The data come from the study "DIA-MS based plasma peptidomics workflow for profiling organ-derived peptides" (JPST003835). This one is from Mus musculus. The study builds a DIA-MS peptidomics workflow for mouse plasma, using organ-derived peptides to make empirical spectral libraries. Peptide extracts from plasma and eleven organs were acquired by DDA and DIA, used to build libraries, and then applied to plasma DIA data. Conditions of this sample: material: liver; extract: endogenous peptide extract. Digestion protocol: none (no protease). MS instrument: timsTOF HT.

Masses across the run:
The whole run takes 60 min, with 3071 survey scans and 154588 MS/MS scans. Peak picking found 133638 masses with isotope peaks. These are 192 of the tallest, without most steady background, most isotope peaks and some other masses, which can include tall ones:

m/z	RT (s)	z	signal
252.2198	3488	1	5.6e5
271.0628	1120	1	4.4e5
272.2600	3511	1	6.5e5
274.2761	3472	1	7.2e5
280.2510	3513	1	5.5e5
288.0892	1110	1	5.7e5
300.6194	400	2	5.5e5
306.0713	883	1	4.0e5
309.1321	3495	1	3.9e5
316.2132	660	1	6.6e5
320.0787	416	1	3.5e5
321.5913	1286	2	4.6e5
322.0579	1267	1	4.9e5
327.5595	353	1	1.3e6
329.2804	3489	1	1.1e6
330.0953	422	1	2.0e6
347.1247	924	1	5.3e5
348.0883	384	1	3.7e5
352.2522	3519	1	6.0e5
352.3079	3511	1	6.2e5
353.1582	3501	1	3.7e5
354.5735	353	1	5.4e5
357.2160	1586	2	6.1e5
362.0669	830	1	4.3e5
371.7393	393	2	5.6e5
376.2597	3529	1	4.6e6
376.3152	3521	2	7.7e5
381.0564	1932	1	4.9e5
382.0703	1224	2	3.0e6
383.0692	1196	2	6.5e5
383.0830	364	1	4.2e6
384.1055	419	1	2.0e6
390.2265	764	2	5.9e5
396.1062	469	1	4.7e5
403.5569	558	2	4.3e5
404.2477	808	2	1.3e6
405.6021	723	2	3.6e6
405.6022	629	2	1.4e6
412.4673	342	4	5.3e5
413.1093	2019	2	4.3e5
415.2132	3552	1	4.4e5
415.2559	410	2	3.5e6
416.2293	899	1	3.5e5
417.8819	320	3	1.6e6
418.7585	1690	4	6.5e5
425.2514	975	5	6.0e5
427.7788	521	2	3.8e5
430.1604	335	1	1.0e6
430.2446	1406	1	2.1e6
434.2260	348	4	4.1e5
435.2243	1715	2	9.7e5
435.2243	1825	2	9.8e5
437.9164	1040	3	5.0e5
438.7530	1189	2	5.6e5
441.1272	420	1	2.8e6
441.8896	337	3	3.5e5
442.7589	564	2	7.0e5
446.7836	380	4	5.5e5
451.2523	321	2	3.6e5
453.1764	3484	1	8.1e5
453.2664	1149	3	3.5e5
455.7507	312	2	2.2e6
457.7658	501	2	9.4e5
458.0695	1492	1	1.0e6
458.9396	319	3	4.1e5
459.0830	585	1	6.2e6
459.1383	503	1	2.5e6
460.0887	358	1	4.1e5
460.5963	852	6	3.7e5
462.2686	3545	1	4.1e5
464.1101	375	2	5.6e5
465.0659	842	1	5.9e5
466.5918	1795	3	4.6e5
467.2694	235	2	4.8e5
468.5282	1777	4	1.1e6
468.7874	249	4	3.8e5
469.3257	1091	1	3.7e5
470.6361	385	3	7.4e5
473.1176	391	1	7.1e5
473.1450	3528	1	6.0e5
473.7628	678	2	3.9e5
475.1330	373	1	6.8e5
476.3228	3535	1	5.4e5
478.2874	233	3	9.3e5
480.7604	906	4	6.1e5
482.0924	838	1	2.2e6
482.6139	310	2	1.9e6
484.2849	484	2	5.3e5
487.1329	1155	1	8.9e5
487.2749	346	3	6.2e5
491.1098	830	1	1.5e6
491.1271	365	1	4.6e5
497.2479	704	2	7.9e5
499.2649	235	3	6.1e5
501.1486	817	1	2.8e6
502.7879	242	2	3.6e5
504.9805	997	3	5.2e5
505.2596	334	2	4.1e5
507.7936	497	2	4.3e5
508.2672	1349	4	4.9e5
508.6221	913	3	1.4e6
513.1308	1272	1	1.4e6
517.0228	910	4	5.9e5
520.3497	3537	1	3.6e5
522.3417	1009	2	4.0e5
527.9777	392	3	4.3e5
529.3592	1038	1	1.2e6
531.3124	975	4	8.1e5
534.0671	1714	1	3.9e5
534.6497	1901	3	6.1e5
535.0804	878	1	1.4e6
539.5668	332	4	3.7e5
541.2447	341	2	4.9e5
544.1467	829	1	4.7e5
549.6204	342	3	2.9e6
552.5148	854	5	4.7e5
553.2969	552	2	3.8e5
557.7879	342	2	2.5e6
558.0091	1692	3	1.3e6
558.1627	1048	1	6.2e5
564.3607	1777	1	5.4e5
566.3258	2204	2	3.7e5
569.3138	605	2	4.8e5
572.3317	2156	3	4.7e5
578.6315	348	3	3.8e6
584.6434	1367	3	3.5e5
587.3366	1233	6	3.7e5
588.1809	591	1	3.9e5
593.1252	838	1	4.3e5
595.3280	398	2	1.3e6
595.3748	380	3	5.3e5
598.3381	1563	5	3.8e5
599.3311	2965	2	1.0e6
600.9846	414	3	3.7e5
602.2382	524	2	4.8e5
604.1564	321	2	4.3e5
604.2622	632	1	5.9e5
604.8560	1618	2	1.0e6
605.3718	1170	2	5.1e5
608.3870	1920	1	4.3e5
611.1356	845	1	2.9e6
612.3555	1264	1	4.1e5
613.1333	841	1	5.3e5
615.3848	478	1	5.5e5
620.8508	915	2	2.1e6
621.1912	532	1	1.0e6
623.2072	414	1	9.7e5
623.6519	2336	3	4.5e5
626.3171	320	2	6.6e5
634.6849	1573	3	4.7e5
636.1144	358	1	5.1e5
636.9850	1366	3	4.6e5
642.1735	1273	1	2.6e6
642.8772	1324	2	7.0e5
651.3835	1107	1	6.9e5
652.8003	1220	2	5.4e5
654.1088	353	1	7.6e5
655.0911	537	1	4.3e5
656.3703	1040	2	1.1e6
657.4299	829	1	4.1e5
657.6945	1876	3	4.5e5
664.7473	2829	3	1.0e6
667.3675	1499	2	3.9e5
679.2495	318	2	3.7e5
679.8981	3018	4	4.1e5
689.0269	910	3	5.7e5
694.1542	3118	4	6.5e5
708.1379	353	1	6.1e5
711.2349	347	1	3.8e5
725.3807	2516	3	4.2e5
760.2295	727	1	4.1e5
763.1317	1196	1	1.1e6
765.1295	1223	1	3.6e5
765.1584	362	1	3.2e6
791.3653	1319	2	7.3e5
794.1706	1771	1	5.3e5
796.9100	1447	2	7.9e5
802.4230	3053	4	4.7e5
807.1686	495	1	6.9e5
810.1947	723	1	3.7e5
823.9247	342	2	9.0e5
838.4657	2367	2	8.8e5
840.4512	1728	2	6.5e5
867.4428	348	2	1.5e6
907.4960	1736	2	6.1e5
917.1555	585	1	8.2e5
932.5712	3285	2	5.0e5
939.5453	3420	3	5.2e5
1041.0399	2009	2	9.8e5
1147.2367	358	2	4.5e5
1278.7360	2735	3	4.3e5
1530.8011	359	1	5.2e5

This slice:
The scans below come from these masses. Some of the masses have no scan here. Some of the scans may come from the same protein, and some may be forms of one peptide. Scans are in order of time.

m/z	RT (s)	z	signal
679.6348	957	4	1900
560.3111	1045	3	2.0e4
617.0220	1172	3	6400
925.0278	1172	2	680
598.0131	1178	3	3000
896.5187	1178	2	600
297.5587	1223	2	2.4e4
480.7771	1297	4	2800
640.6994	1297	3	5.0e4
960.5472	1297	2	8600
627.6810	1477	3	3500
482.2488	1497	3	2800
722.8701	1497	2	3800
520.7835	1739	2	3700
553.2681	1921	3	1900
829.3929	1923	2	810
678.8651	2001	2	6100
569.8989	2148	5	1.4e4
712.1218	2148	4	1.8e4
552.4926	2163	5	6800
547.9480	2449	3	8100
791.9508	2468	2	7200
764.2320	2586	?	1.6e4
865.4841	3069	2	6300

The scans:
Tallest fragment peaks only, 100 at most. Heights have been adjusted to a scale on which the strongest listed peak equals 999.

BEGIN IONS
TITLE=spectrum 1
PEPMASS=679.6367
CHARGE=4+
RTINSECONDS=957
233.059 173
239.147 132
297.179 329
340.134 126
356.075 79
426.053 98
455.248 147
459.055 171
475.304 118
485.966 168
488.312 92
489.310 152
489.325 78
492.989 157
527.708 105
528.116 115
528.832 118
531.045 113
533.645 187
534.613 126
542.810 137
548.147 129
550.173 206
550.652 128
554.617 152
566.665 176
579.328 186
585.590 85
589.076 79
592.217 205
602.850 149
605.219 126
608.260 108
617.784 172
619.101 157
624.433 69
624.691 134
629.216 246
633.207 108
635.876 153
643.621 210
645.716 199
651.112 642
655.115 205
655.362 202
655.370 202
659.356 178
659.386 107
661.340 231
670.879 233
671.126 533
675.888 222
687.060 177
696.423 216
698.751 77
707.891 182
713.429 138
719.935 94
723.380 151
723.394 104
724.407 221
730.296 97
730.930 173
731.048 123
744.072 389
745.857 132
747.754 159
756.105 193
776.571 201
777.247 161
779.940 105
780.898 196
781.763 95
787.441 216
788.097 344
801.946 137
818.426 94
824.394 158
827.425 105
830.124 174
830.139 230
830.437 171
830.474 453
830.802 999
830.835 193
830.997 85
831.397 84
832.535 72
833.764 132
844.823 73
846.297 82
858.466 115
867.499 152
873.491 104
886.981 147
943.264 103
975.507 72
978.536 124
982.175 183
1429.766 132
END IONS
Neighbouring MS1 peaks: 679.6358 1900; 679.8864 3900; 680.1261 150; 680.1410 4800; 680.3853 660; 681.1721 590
Annotation: 488.312 = y4, 818.426 = y7, 723.394 = y13^2, 780.898 = y14^2, 830.437 = y15^2, 886.981 = y16^2, 787.441 = y21^3, 830.139 = y22^3, 528.832 = b9^2, 635.876 = b11^2, 830.474 = y22^3+i, 830.802 = y22^3+2i
Top hit: VQKTTTRKIVDGRVVSETNDTRVL, high, 90%
From: Keratin, type I cytoskeletal 18 (Krt18, P05784) (or a close relative)

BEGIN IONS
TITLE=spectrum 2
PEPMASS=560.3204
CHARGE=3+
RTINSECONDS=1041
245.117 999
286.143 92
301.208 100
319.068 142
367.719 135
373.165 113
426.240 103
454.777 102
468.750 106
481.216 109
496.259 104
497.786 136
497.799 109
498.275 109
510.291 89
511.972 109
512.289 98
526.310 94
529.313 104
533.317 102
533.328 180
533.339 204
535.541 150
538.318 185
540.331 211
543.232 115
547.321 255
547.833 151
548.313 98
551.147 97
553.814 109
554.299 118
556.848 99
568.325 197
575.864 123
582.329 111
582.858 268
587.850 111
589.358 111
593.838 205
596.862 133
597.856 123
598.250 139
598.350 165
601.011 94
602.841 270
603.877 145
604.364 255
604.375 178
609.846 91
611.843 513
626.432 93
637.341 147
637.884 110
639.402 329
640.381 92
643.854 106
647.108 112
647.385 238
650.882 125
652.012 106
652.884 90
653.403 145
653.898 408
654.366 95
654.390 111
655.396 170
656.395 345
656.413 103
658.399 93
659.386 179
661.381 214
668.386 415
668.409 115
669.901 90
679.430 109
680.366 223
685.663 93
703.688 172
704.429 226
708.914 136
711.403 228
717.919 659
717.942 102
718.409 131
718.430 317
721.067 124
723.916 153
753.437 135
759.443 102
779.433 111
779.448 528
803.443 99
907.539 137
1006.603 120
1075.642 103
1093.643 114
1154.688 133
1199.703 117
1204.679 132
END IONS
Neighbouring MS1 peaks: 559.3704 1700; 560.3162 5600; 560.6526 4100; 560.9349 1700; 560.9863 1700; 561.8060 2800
Annotation: 245.117 = y2, 1199.703 = y11, 680.366 = b6, 779.448 = b7, 907.539 = b8, 497.786 = b9^2, 1093.643 = b10, 547.321 = b10^2, 653.403 = b12^2, 717.919 = b13^2, 1075.642 = b10-18, 538.318 = b10-18^2, 708.914 = b13-18^2
Top hit: VHKDTVVKSVIVEPE, very high, 99%
From: Pregnancy zone protein (Pzp, Q61838)

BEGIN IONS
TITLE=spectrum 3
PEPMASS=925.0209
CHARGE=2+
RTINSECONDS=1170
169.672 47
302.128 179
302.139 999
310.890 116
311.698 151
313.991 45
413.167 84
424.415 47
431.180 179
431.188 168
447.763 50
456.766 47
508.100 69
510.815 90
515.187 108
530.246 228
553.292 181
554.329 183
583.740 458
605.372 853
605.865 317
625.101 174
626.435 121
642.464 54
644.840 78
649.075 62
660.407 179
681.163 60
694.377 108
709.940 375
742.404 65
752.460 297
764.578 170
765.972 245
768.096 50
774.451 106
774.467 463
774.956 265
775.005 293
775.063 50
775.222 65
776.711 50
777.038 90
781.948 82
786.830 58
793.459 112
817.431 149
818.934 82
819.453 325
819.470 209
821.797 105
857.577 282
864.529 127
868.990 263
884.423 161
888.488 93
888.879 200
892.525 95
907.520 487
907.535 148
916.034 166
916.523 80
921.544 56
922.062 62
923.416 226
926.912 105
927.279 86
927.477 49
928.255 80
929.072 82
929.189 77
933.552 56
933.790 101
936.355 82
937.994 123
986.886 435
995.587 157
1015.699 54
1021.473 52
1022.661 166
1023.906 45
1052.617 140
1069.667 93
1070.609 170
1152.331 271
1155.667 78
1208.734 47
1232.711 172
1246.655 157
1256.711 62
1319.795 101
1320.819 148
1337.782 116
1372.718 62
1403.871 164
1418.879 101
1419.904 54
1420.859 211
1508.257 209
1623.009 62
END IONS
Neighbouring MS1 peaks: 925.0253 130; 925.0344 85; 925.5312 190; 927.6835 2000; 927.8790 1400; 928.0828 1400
Annotation: 302.139 = y3, 431.180 = y4, 530.246 = y5, 742.404 = y7, 1155.667 = y11, 1256.711 = y12, 694.377 = b6, 793.459 = b7, 892.525 = b8, 510.815 = b9^2, 554.329 = b10^2, 1319.795 = b12, 660.407 = b12^2, 1418.879 = b13, 709.940 = b13^2, 774.467 = b14^2, 413.167 = y4-18, 864.529 = a8, 916.034 = prec-18^2, 916.523 = prec-17^2
Top hit: LVHKDTVVKSVIVEPEG, high, 90%
From: Pregnancy zone protein (Pzp, Q61838)

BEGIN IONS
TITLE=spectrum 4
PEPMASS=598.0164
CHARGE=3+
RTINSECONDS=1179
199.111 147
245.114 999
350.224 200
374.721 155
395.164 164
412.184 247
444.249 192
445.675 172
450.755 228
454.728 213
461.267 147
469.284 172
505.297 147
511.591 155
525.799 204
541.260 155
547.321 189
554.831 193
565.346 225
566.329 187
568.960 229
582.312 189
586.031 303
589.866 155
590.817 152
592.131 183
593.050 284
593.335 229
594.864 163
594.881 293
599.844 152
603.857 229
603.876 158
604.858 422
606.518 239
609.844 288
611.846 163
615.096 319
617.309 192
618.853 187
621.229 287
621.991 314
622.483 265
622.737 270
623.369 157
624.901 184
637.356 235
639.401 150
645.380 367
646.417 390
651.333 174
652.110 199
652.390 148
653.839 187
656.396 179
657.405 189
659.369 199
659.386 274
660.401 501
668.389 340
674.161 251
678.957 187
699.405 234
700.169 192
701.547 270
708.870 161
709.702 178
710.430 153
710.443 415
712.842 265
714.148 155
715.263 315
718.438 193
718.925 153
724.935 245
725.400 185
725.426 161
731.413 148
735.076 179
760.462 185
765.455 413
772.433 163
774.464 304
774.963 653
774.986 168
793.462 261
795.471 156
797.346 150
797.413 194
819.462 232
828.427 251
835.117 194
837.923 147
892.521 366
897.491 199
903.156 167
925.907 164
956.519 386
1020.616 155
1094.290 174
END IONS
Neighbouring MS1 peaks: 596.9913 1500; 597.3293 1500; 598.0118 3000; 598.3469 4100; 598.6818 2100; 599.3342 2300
Against scan 3, this peptide measures about 57.00 Da lighter. The peaks in common include scan 3's b7, b8, b12^2 and b14^2.
Annotation: 245.114 = y2, 450.755 = y8^2, 350.224 = b3, 593.335 = b5, 793.462 = b7, 892.521 = b8, 1020.616 = b9, 603.857 = b11^2, 660.401 = b12^2, 774.464 = b14^2, 594.864 = b11-18^2, 765.455 = b14-18^2, 565.346 = a5
Top hit: LVHKDTVVKSVIVEPE, very high, 99%
From: Pregnancy zone protein (Pzp, Q61838)

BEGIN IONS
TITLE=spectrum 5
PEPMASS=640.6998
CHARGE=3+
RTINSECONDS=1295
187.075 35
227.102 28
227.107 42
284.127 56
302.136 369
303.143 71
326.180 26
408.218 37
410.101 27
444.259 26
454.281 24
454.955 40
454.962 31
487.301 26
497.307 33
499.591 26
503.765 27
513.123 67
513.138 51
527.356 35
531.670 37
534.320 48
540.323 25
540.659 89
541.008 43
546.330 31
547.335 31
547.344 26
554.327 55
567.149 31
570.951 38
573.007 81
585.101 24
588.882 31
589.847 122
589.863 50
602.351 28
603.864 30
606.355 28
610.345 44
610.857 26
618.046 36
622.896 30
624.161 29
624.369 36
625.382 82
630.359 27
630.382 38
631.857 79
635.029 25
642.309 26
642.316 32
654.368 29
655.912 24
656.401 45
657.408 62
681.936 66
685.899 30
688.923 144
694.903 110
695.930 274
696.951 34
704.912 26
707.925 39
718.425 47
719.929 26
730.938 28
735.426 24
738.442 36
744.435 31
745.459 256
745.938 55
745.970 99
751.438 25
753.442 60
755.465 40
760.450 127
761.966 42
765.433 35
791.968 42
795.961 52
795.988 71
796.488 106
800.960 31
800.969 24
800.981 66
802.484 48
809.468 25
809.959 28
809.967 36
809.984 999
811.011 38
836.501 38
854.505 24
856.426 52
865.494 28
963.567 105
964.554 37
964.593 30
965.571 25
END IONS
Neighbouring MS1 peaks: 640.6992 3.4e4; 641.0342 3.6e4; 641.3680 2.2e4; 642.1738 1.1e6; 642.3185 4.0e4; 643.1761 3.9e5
Against scan 3, the neutral mass is about 71.05 Da heavier. Shared peaks include scan 3's y3. Moved by the same mass, divided by the ion's charge: that scan's b6 to 765.433 (b7 here), b8 to 963.567 (b9 here), b9^2 to 546.330 (b10^2 here), b10^2 to 589.847 (b11^2 here), b12^2 to 695.930 (b13^2 here).
Annotation: 302.136 = y3, 765.433 = b7, 963.567 = b9, 546.330 = b10^2, 589.847 = b11^2, 695.930 = b13^2, 745.459 = b14^2, 809.984 = b15^2, 187.075 = y2-18, 284.127 = y3-18, 809.959 = y15-18^2, 630.382 = b12-18^2, 800.969 = b15-18^2, 635.029 = prec-17^3
Top hit: ALVHKDTVVKSVIVEPEG, high, 90%
From: Pregnancy zone protein (Pzp, Q61838)

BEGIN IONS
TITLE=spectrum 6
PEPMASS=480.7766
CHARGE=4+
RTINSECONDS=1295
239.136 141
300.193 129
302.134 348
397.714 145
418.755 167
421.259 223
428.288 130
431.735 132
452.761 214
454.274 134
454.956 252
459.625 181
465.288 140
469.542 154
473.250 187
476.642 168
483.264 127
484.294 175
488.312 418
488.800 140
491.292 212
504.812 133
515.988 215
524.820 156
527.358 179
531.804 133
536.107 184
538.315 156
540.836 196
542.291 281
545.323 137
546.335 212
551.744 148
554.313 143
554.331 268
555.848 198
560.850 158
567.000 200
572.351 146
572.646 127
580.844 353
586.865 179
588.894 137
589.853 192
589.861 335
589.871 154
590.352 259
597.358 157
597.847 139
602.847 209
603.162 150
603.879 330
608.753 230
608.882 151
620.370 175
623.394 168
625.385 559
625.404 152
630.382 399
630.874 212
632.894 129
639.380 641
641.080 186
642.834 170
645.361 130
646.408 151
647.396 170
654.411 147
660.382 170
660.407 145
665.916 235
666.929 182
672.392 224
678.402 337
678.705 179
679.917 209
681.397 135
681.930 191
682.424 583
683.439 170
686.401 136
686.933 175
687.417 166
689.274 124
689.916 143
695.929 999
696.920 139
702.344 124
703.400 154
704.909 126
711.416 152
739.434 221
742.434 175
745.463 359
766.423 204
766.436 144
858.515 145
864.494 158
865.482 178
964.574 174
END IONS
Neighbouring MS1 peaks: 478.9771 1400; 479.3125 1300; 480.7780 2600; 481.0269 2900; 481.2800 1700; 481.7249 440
The same neutral mass as scan 5, at another charge and at about the same time. Recurring here: that scan's b10^2, b11^2, b13^2, b14^2 and y3.
Annotation: 302.134 = y3, 421.259 = b4, 864.494 = b8, 546.335 = b10^2, 589.853 = b11^2, 639.380 = b12^2, 695.929 = b13^2, 745.463 = b14^2, 858.515 = b16^2, 580.844 = b11-18^2, 630.382 = b12-18^2, 630.874 = b12-17^2, 687.417 = b13-17^2, 300.193 = TVV internal, 428.288 = TVVK internal, 590.352 = b11^2+i
Top hit: ALVHKDTVVKSVIVEPEG, very high, 99%
From: Pregnancy zone protein (Pzp, Q61838)

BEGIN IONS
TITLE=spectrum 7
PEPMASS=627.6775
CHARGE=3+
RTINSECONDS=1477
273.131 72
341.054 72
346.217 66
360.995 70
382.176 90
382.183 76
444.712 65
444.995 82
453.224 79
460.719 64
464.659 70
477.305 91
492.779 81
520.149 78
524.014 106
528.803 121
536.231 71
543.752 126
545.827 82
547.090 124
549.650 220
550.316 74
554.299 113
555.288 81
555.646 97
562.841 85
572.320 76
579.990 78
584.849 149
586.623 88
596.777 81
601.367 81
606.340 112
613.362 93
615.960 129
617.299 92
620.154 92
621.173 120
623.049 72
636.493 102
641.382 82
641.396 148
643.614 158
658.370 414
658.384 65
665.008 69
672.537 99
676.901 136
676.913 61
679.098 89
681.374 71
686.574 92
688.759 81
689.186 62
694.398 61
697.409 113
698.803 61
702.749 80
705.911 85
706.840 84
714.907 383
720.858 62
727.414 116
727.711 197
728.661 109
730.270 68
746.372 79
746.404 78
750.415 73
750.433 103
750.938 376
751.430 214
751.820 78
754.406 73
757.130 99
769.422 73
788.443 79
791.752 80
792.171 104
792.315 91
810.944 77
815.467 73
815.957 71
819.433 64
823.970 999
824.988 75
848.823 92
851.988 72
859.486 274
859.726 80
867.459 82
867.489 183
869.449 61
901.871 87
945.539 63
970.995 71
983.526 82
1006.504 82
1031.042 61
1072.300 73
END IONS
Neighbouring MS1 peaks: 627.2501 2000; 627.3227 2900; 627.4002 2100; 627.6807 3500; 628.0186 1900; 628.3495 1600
Annotation: 746.404 = y6, 945.539 = y8, 658.370 = y12^2, 714.907 = y13^2, 750.433 = y14^2, 823.970 = y15^2, 549.650 = y15^3, 859.486 = y16^2, 382.176 = b3, 754.406 = b14^2, 810.944 = b15^2, 867.489 = b16^2, 528.803 = y9-17^2, 705.911 = y13-18^2, 681.374 = b13-17^2
Top hit: YAFALAGNKAKRSELLE, very high, 99%
From: Pregnancy zone protein (Pzp, Q61838)

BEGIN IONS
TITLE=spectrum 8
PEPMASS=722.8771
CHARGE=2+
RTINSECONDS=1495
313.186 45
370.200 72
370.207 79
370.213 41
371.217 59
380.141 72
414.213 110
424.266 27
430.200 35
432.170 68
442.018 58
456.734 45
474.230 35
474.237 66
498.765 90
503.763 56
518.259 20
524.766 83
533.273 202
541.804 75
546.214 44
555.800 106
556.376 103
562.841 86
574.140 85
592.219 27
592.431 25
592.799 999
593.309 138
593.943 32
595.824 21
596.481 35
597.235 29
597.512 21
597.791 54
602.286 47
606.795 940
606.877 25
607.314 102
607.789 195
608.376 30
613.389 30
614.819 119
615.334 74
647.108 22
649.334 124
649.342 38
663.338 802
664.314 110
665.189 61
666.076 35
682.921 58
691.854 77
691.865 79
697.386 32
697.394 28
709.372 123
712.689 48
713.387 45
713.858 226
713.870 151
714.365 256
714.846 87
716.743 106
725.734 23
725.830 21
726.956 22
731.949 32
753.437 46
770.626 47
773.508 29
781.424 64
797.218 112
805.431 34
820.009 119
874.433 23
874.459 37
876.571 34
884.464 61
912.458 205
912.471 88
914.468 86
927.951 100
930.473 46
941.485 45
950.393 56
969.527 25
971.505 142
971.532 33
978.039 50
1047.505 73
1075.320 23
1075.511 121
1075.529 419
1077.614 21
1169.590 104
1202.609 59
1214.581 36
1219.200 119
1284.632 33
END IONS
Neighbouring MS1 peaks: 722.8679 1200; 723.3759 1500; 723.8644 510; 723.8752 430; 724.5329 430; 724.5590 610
Annotation: 370.207 = y3, 533.273 = y4, 664.314 = y5, 874.459 = y7, 971.505 = y8, 474.230 = b4, 781.424 = b7, 912.458 = b8, 456.734 = b8^2, 1075.529 = b9, 606.795 = b10^2, 663.338 = b11^2, 555.800 = y9-17^2, 597.791 = b10-18^2, 884.464 = a8, 713.858 = prec-18^2, 414.213 = YHL internal, 432.170 = MYH internal, 714.365 = prec-18^2+i
Top hit: SETRPPLMYHLT, high, 90%
From: IgG receptor FcRn large subunit p51 (Fcgrt, Q61559)

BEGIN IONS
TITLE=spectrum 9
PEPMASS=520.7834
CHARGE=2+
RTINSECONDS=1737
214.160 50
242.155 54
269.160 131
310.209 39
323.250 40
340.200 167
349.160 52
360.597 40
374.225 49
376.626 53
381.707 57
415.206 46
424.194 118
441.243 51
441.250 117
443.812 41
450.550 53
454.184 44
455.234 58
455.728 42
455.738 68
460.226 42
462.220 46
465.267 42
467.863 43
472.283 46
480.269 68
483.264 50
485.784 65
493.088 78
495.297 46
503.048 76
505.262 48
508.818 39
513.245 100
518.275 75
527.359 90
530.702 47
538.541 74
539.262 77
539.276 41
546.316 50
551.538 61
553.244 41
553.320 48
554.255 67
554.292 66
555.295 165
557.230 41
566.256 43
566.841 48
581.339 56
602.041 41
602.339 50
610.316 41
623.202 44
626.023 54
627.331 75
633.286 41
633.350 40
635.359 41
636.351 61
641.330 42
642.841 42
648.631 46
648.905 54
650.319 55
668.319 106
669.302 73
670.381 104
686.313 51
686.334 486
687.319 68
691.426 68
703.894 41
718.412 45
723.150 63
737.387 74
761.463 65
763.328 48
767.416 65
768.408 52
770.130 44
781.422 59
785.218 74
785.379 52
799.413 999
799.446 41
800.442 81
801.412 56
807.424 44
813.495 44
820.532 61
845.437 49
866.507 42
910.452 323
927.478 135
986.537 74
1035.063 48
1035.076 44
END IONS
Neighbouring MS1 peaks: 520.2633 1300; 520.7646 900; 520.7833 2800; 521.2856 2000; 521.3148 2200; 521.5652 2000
Annotation: 269.160 = y2, 340.200 = y3, 441.243 = y4, 555.295 = y5, 686.334 = y6, 799.413 = y7, 927.478 = y8, 455.234 = b8^2, 668.319 = y6-18, 669.302 = y6-17, 910.452 = y8-17, 455.728 = y8-17^2, 424.194 = NTAH internal, 460.226 = LMNT internal
Top hit: IQLMNTAHL, very high, 99%
From: Peroxisomal carnitine O-octanoyltransferase (Crot, Q9DC50)

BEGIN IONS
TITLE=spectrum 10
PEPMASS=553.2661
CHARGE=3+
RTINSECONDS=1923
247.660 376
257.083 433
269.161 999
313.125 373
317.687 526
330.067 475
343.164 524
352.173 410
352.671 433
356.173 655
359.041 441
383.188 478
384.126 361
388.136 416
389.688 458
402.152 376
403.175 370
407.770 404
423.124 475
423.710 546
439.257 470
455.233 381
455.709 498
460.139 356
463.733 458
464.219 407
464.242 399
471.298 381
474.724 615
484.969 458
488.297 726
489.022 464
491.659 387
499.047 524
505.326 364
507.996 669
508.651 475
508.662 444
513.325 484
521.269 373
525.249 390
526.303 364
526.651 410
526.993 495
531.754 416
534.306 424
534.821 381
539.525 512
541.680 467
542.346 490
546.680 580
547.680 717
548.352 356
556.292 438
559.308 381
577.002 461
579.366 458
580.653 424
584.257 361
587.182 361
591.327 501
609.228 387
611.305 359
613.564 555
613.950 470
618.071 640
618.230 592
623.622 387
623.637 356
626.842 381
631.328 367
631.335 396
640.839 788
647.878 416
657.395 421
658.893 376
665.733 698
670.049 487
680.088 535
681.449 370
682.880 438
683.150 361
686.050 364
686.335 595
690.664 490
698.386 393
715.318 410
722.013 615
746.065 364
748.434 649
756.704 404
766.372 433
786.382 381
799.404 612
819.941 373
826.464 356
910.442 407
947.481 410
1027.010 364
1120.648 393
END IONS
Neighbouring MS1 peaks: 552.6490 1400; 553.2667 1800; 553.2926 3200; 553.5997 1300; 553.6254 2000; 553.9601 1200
Relative to scan 9, this peptide measures about 617.22 Da heavier. The peaks in common include scan 9's y2, y6 and y7.
Annotation: 269.161 = y2, 686.335 = y6, 799.404 = y7, 464.242 = y8^2, 356.173 = b3, 618.230 = b5, 910.442 = y8-17, 455.233 = y8-18^2
Top hit: AFHDM(ox)IQLMNTAHL, high, 90%
From: Peroxisomal carnitine O-octanoyltransferase (Crot, Q9DC50)

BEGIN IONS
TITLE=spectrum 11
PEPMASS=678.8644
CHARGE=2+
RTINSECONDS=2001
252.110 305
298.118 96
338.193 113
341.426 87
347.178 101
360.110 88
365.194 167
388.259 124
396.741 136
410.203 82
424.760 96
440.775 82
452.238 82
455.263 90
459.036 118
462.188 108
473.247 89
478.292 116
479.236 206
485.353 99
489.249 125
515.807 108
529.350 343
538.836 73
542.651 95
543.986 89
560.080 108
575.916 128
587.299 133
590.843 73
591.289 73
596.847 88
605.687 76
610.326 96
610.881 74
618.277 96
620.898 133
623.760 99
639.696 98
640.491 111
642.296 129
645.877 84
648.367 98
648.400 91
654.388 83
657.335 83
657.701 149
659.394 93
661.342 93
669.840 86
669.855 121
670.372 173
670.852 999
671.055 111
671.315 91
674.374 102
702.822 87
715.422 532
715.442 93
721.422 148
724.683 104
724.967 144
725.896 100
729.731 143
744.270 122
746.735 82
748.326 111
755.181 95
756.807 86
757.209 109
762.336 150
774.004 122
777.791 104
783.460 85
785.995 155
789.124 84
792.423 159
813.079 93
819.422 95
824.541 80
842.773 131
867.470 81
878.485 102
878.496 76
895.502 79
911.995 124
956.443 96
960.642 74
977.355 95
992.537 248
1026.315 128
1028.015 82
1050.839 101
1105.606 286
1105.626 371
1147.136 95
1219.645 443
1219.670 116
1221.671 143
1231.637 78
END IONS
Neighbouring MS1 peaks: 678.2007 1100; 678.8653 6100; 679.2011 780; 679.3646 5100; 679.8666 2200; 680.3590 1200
Annotation: 529.350 = y4, 715.422 = y5, 878.485 = y6, 992.537 = y7, 1105.606 = y8, 1219.670 = y9, 610.326 = y9^2, 252.110 = b2, 365.194 = b3, 479.236 = b4, 642.296 = b5, 956.443 = b7, 347.178 = b3-18, 669.855 = prec-18^2, 591.289 = YWQL internal
Top hit: HNLNYWQLLR, very high, 99%
From: Peroxisomal carnitine O-octanoyltransferase (Crot, Q9DC50)

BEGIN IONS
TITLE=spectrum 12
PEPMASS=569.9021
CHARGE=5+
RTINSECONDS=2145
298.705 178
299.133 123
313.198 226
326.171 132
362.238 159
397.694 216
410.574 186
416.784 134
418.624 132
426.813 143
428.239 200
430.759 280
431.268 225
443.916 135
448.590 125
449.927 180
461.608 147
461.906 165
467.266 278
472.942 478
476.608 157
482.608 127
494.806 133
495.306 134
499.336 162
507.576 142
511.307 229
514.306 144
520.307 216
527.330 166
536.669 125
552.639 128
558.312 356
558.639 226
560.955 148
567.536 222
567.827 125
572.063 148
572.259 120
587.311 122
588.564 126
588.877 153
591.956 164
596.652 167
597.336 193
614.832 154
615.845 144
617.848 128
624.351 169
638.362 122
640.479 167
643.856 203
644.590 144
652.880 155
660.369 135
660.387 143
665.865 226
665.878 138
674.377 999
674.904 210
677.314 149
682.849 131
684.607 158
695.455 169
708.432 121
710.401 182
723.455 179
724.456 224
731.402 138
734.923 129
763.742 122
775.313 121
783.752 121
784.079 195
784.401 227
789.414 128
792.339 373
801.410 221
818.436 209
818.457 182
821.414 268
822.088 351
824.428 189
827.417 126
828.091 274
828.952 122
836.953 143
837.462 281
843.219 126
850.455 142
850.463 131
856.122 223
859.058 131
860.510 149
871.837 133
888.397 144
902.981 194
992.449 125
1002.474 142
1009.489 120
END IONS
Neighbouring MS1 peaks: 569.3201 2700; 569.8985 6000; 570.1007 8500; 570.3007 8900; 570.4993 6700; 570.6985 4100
Annotation: 527.330 = b4, 723.455 = b6, 860.510 = b7, 430.759 = b7^2, 494.806 = b8^2, 674.377 = b12^2, 449.927 = b12^3, 836.953 = b15^2, 558.312 = b15^3, 783.752 = b20^3, 827.417 = b21^3, 665.865 = b12-17^2, 499.336 = a4, 695.455 = a6, 495.306 = b8^2+i, 837.462 = b15^2+i
Top hit: REKLPVHKSGNTPLDMNQFRMLFS, high, 90%
From: Peroxisomal carnitine O-octanoyltransferase (Crot, Q9DC50)

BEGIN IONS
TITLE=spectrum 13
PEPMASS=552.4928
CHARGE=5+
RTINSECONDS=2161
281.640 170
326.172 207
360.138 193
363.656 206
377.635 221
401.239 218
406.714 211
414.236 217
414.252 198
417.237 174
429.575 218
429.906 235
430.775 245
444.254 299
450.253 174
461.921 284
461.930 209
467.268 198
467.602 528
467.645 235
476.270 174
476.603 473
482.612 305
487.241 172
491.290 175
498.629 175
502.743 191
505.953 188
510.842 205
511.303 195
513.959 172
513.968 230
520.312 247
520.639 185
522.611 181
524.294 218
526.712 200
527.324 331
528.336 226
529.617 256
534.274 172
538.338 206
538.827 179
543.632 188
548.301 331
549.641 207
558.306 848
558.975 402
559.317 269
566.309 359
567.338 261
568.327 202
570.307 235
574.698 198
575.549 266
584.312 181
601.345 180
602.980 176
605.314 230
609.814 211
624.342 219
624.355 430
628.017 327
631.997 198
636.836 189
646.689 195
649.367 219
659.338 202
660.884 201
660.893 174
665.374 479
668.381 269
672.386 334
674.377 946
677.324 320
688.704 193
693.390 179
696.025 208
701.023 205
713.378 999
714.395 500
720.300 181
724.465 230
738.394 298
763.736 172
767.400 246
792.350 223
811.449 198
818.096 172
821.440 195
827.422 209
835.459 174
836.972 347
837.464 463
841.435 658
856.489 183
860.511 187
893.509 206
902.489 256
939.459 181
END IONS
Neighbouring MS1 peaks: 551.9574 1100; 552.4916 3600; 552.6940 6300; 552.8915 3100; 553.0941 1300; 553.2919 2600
Compared with scan 12, this peptide measures about 87.05 Da lighter. The peaks in common include scan 12's b4, b7, b12^2, b15^3 and b21^3.
Annotation: 566.309 = y4, 713.378 = y5, 841.435 = y6, 527.324 = b4, 860.511 = b7, 674.377 = b12^2, 558.306 = b15^3, 902.489 = b16^2, 827.422 = b21^3, 548.301 = y4-18, 665.374 = b12-18^2, 714.395 = b13-17^2, 326.172 = PLD internal
Top hit: REKLPVHKSGNTPLDMNQFRMLF, high, 90%
From: Peroxisomal carnitine O-octanoyltransferase (Crot, Q9DC50)

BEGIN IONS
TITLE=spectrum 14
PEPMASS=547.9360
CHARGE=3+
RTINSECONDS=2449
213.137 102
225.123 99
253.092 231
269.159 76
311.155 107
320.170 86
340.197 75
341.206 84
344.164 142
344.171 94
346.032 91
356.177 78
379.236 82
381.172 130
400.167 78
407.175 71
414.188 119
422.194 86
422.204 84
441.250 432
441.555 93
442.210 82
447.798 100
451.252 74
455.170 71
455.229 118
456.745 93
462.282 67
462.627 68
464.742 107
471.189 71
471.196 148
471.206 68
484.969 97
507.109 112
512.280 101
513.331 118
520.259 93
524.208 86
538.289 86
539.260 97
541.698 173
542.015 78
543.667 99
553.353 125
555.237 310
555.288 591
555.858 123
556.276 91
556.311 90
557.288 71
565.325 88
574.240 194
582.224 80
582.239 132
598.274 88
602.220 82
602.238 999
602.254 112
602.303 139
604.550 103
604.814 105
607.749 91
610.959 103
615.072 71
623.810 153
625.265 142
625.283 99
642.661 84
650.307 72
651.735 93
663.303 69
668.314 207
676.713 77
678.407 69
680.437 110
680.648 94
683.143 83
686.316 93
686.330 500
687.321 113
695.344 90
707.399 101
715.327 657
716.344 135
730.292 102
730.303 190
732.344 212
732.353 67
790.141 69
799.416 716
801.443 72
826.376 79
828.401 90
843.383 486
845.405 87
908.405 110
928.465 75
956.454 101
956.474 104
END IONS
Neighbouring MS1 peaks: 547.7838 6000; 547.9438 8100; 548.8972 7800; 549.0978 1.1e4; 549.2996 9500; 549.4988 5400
Compared with scan 10, the neutral mass is about 15.99 Da lighter. Recurring here: that scan's b3, y2, y6 and y7. Shifted by that mass: that scan's b5 to 602.238.
Annotation: 269.159 = y2, 340.197 = y3, 441.250 = y4, 555.288 = y5, 686.330 = y6, 799.416 = y7, 356.177 = b3, 471.196 = b4, 602.238 = b5, 715.327 = b6, 843.383 = b7, 422.194 = b7^2, 956.474 = b8, 687.321 = b12^2, 668.314 = y6-18, 455.229 = y8-18^2
Top hit: AFHDMIQLMNTAHL, very high, 99%
From: Peroxisomal carnitine O-octanoyltransferase (Crot, Q9DC50)

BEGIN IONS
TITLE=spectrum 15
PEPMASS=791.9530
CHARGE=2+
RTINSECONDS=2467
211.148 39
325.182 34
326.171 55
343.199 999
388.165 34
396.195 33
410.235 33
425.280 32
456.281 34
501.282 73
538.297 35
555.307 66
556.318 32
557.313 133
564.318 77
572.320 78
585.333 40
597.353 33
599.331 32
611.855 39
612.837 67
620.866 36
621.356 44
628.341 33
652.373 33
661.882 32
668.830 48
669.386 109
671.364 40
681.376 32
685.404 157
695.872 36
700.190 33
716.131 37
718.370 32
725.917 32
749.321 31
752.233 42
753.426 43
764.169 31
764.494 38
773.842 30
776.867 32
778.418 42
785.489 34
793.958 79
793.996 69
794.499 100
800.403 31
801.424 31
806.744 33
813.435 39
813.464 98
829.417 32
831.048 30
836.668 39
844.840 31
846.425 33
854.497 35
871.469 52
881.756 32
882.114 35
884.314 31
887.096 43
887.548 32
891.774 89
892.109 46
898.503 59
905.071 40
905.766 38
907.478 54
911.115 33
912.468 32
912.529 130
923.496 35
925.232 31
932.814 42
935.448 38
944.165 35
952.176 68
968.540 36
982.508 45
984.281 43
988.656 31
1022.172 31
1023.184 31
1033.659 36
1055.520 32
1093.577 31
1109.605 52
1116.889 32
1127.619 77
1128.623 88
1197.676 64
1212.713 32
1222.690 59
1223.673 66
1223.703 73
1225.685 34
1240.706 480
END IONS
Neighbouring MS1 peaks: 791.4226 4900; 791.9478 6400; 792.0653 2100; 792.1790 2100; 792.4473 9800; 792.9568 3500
Annotation: 343.199 = y3, 456.281 = y4, 671.364 = y6, 898.503 = y8, 501.282 = b5, 572.320 = b6, 685.404 = b7, 813.464 = b8, 912.529 = b9, 1127.619 = b11, 564.318 = b11^2, 1240.706 = b12, 620.866 = b12^2, 669.386 = b13^2, 725.917 = b14^2, 326.171 = y3-17, 753.426 = y7-17, 1109.605 = b11-18, 555.307 = b11-18^2, 1222.690 = b12-18, 1223.673 = b12-17, 611.855 = b12-18^2, 1212.713 = a12, 557.313 = PFALQ internal, 1128.623 = b11+i, 1223.703 = b12-18+i
Top hit: GKAPFALQVNTLPLN, very high, 99%
From: Pregnancy zone protein (Pzp, Q61838)

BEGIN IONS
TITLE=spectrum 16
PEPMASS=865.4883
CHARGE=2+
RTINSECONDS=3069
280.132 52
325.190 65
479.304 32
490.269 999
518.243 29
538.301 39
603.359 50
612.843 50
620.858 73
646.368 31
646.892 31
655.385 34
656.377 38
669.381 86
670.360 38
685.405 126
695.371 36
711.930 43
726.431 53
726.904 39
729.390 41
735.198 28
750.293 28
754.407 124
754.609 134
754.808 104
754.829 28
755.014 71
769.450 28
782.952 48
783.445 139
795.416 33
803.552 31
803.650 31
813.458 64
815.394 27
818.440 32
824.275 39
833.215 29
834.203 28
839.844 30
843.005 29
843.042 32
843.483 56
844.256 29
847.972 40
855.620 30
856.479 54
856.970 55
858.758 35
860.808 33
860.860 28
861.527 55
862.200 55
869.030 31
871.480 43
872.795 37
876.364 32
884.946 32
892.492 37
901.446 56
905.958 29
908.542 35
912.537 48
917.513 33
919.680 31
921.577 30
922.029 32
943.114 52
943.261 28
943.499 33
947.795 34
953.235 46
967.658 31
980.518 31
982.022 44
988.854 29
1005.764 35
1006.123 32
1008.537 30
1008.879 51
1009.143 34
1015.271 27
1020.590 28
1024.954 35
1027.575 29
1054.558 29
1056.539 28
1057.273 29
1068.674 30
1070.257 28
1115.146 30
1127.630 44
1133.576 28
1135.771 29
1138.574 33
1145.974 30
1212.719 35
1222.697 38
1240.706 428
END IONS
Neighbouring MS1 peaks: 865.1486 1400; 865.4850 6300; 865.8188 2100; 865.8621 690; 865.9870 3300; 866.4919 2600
Compared with scan 15, the neutral mass is about 147.07 Da heavier. Recurring here: scan 15's b7, b8, b9, b11, b12, b12^2 and b13^2. Shifted by that mass: scan 15's y3 to 490.269 (y4 here), y4 to 603.359 (y5 here), y6 to 818.440 (y7 here).
Annotation: 280.132 = y2, 490.269 = y4, 603.359 = y5, 818.440 = y7, 917.513 = y8, 685.405 = b7, 813.458 = b8, 912.537 = b9, 1127.630 = b11, 1240.706 = b12, 620.858 = b12^2, 669.381 = b13^2, 782.952 = b15^2, 1027.575 = y9-18, 1222.697 = b12-18, 1212.719 = a12, 856.479 = prec-18^2, 856.970 = prec-17^2, 325.190 = PLN internal, 656.377 = PFALQV internal
Top hit: GKAPFALQVNTLPLNF, very high, 99%
From: Pregnancy zone protein (Pzp, Q61838)

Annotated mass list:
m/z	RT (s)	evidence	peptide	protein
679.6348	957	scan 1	VQKTTTRKIVDGRVVSETNDTRVL	Krt18 (or a close relative)
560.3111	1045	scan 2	VHKDTVVKSVIVEPE	Pzp
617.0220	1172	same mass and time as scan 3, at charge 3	LVHKDTVVKSVIVEPEG	Pzp
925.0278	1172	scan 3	LVHKDTVVKSVIVEPEG	Pzp
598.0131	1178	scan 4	LVHKDTVVKSVIVEPE	Pzp
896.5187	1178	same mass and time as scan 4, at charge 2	LVHKDTVVKSVIVEPE	Pzp
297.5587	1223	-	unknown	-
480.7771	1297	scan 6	ALVHKDTVVKSVIVEPEG	Pzp
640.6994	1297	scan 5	ALVHKDTVVKSVIVEPEG	Pzp
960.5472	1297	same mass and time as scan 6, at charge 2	ALVHKDTVVKSVIVEPEG	Pzp
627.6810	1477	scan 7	YAFALAGNKAKRSELLE	Pzp
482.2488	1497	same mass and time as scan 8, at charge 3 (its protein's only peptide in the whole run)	SETRPPLMYHLT	Fcgrt (rests on one peptide)
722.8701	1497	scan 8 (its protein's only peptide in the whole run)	SETRPPLMYHLT	Fcgrt (rests on one peptide)
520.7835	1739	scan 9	IQLMNTAHL	Crot
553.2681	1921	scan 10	AFHDM(ox)IQLMNTAHL	Crot
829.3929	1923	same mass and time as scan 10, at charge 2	AFHDM(ox)IQLMNTAHL	Crot
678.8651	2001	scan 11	HNLNYWQLLR	Crot
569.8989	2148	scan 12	REKLPVHKSGNTPLDMNQFRMLFS	Crot
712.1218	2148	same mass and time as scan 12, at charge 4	REKLPVHKSGNTPLDMNQFRMLFS	Crot
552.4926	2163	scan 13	REKLPVHKSGNTPLDMNQFRMLF	Crot
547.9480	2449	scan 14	AFHDMIQLMNTAHL	Crot
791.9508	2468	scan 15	GKAPFALQVNTLPLN	Pzp
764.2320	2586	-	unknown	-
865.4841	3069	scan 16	GKAPFALQVNTLPLNF	Pzp

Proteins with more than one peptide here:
- Scans 2, 3, 4, 5, 6, 7, 15 and 16: 7 peptides of Pregnancy zone protein (Pzp, Q61838). These scans cover residues 904-921, 1164-1180 and 1356-1371 of its 1495 residues.
- Scans 9, 10, 11, 12, 13 and 14: 5 peptides of Peroxisomal carnitine O-octanoyltransferase (Crot, Q9DC50). These scans cover residues 131-164 and 599-612 of its 612 residues.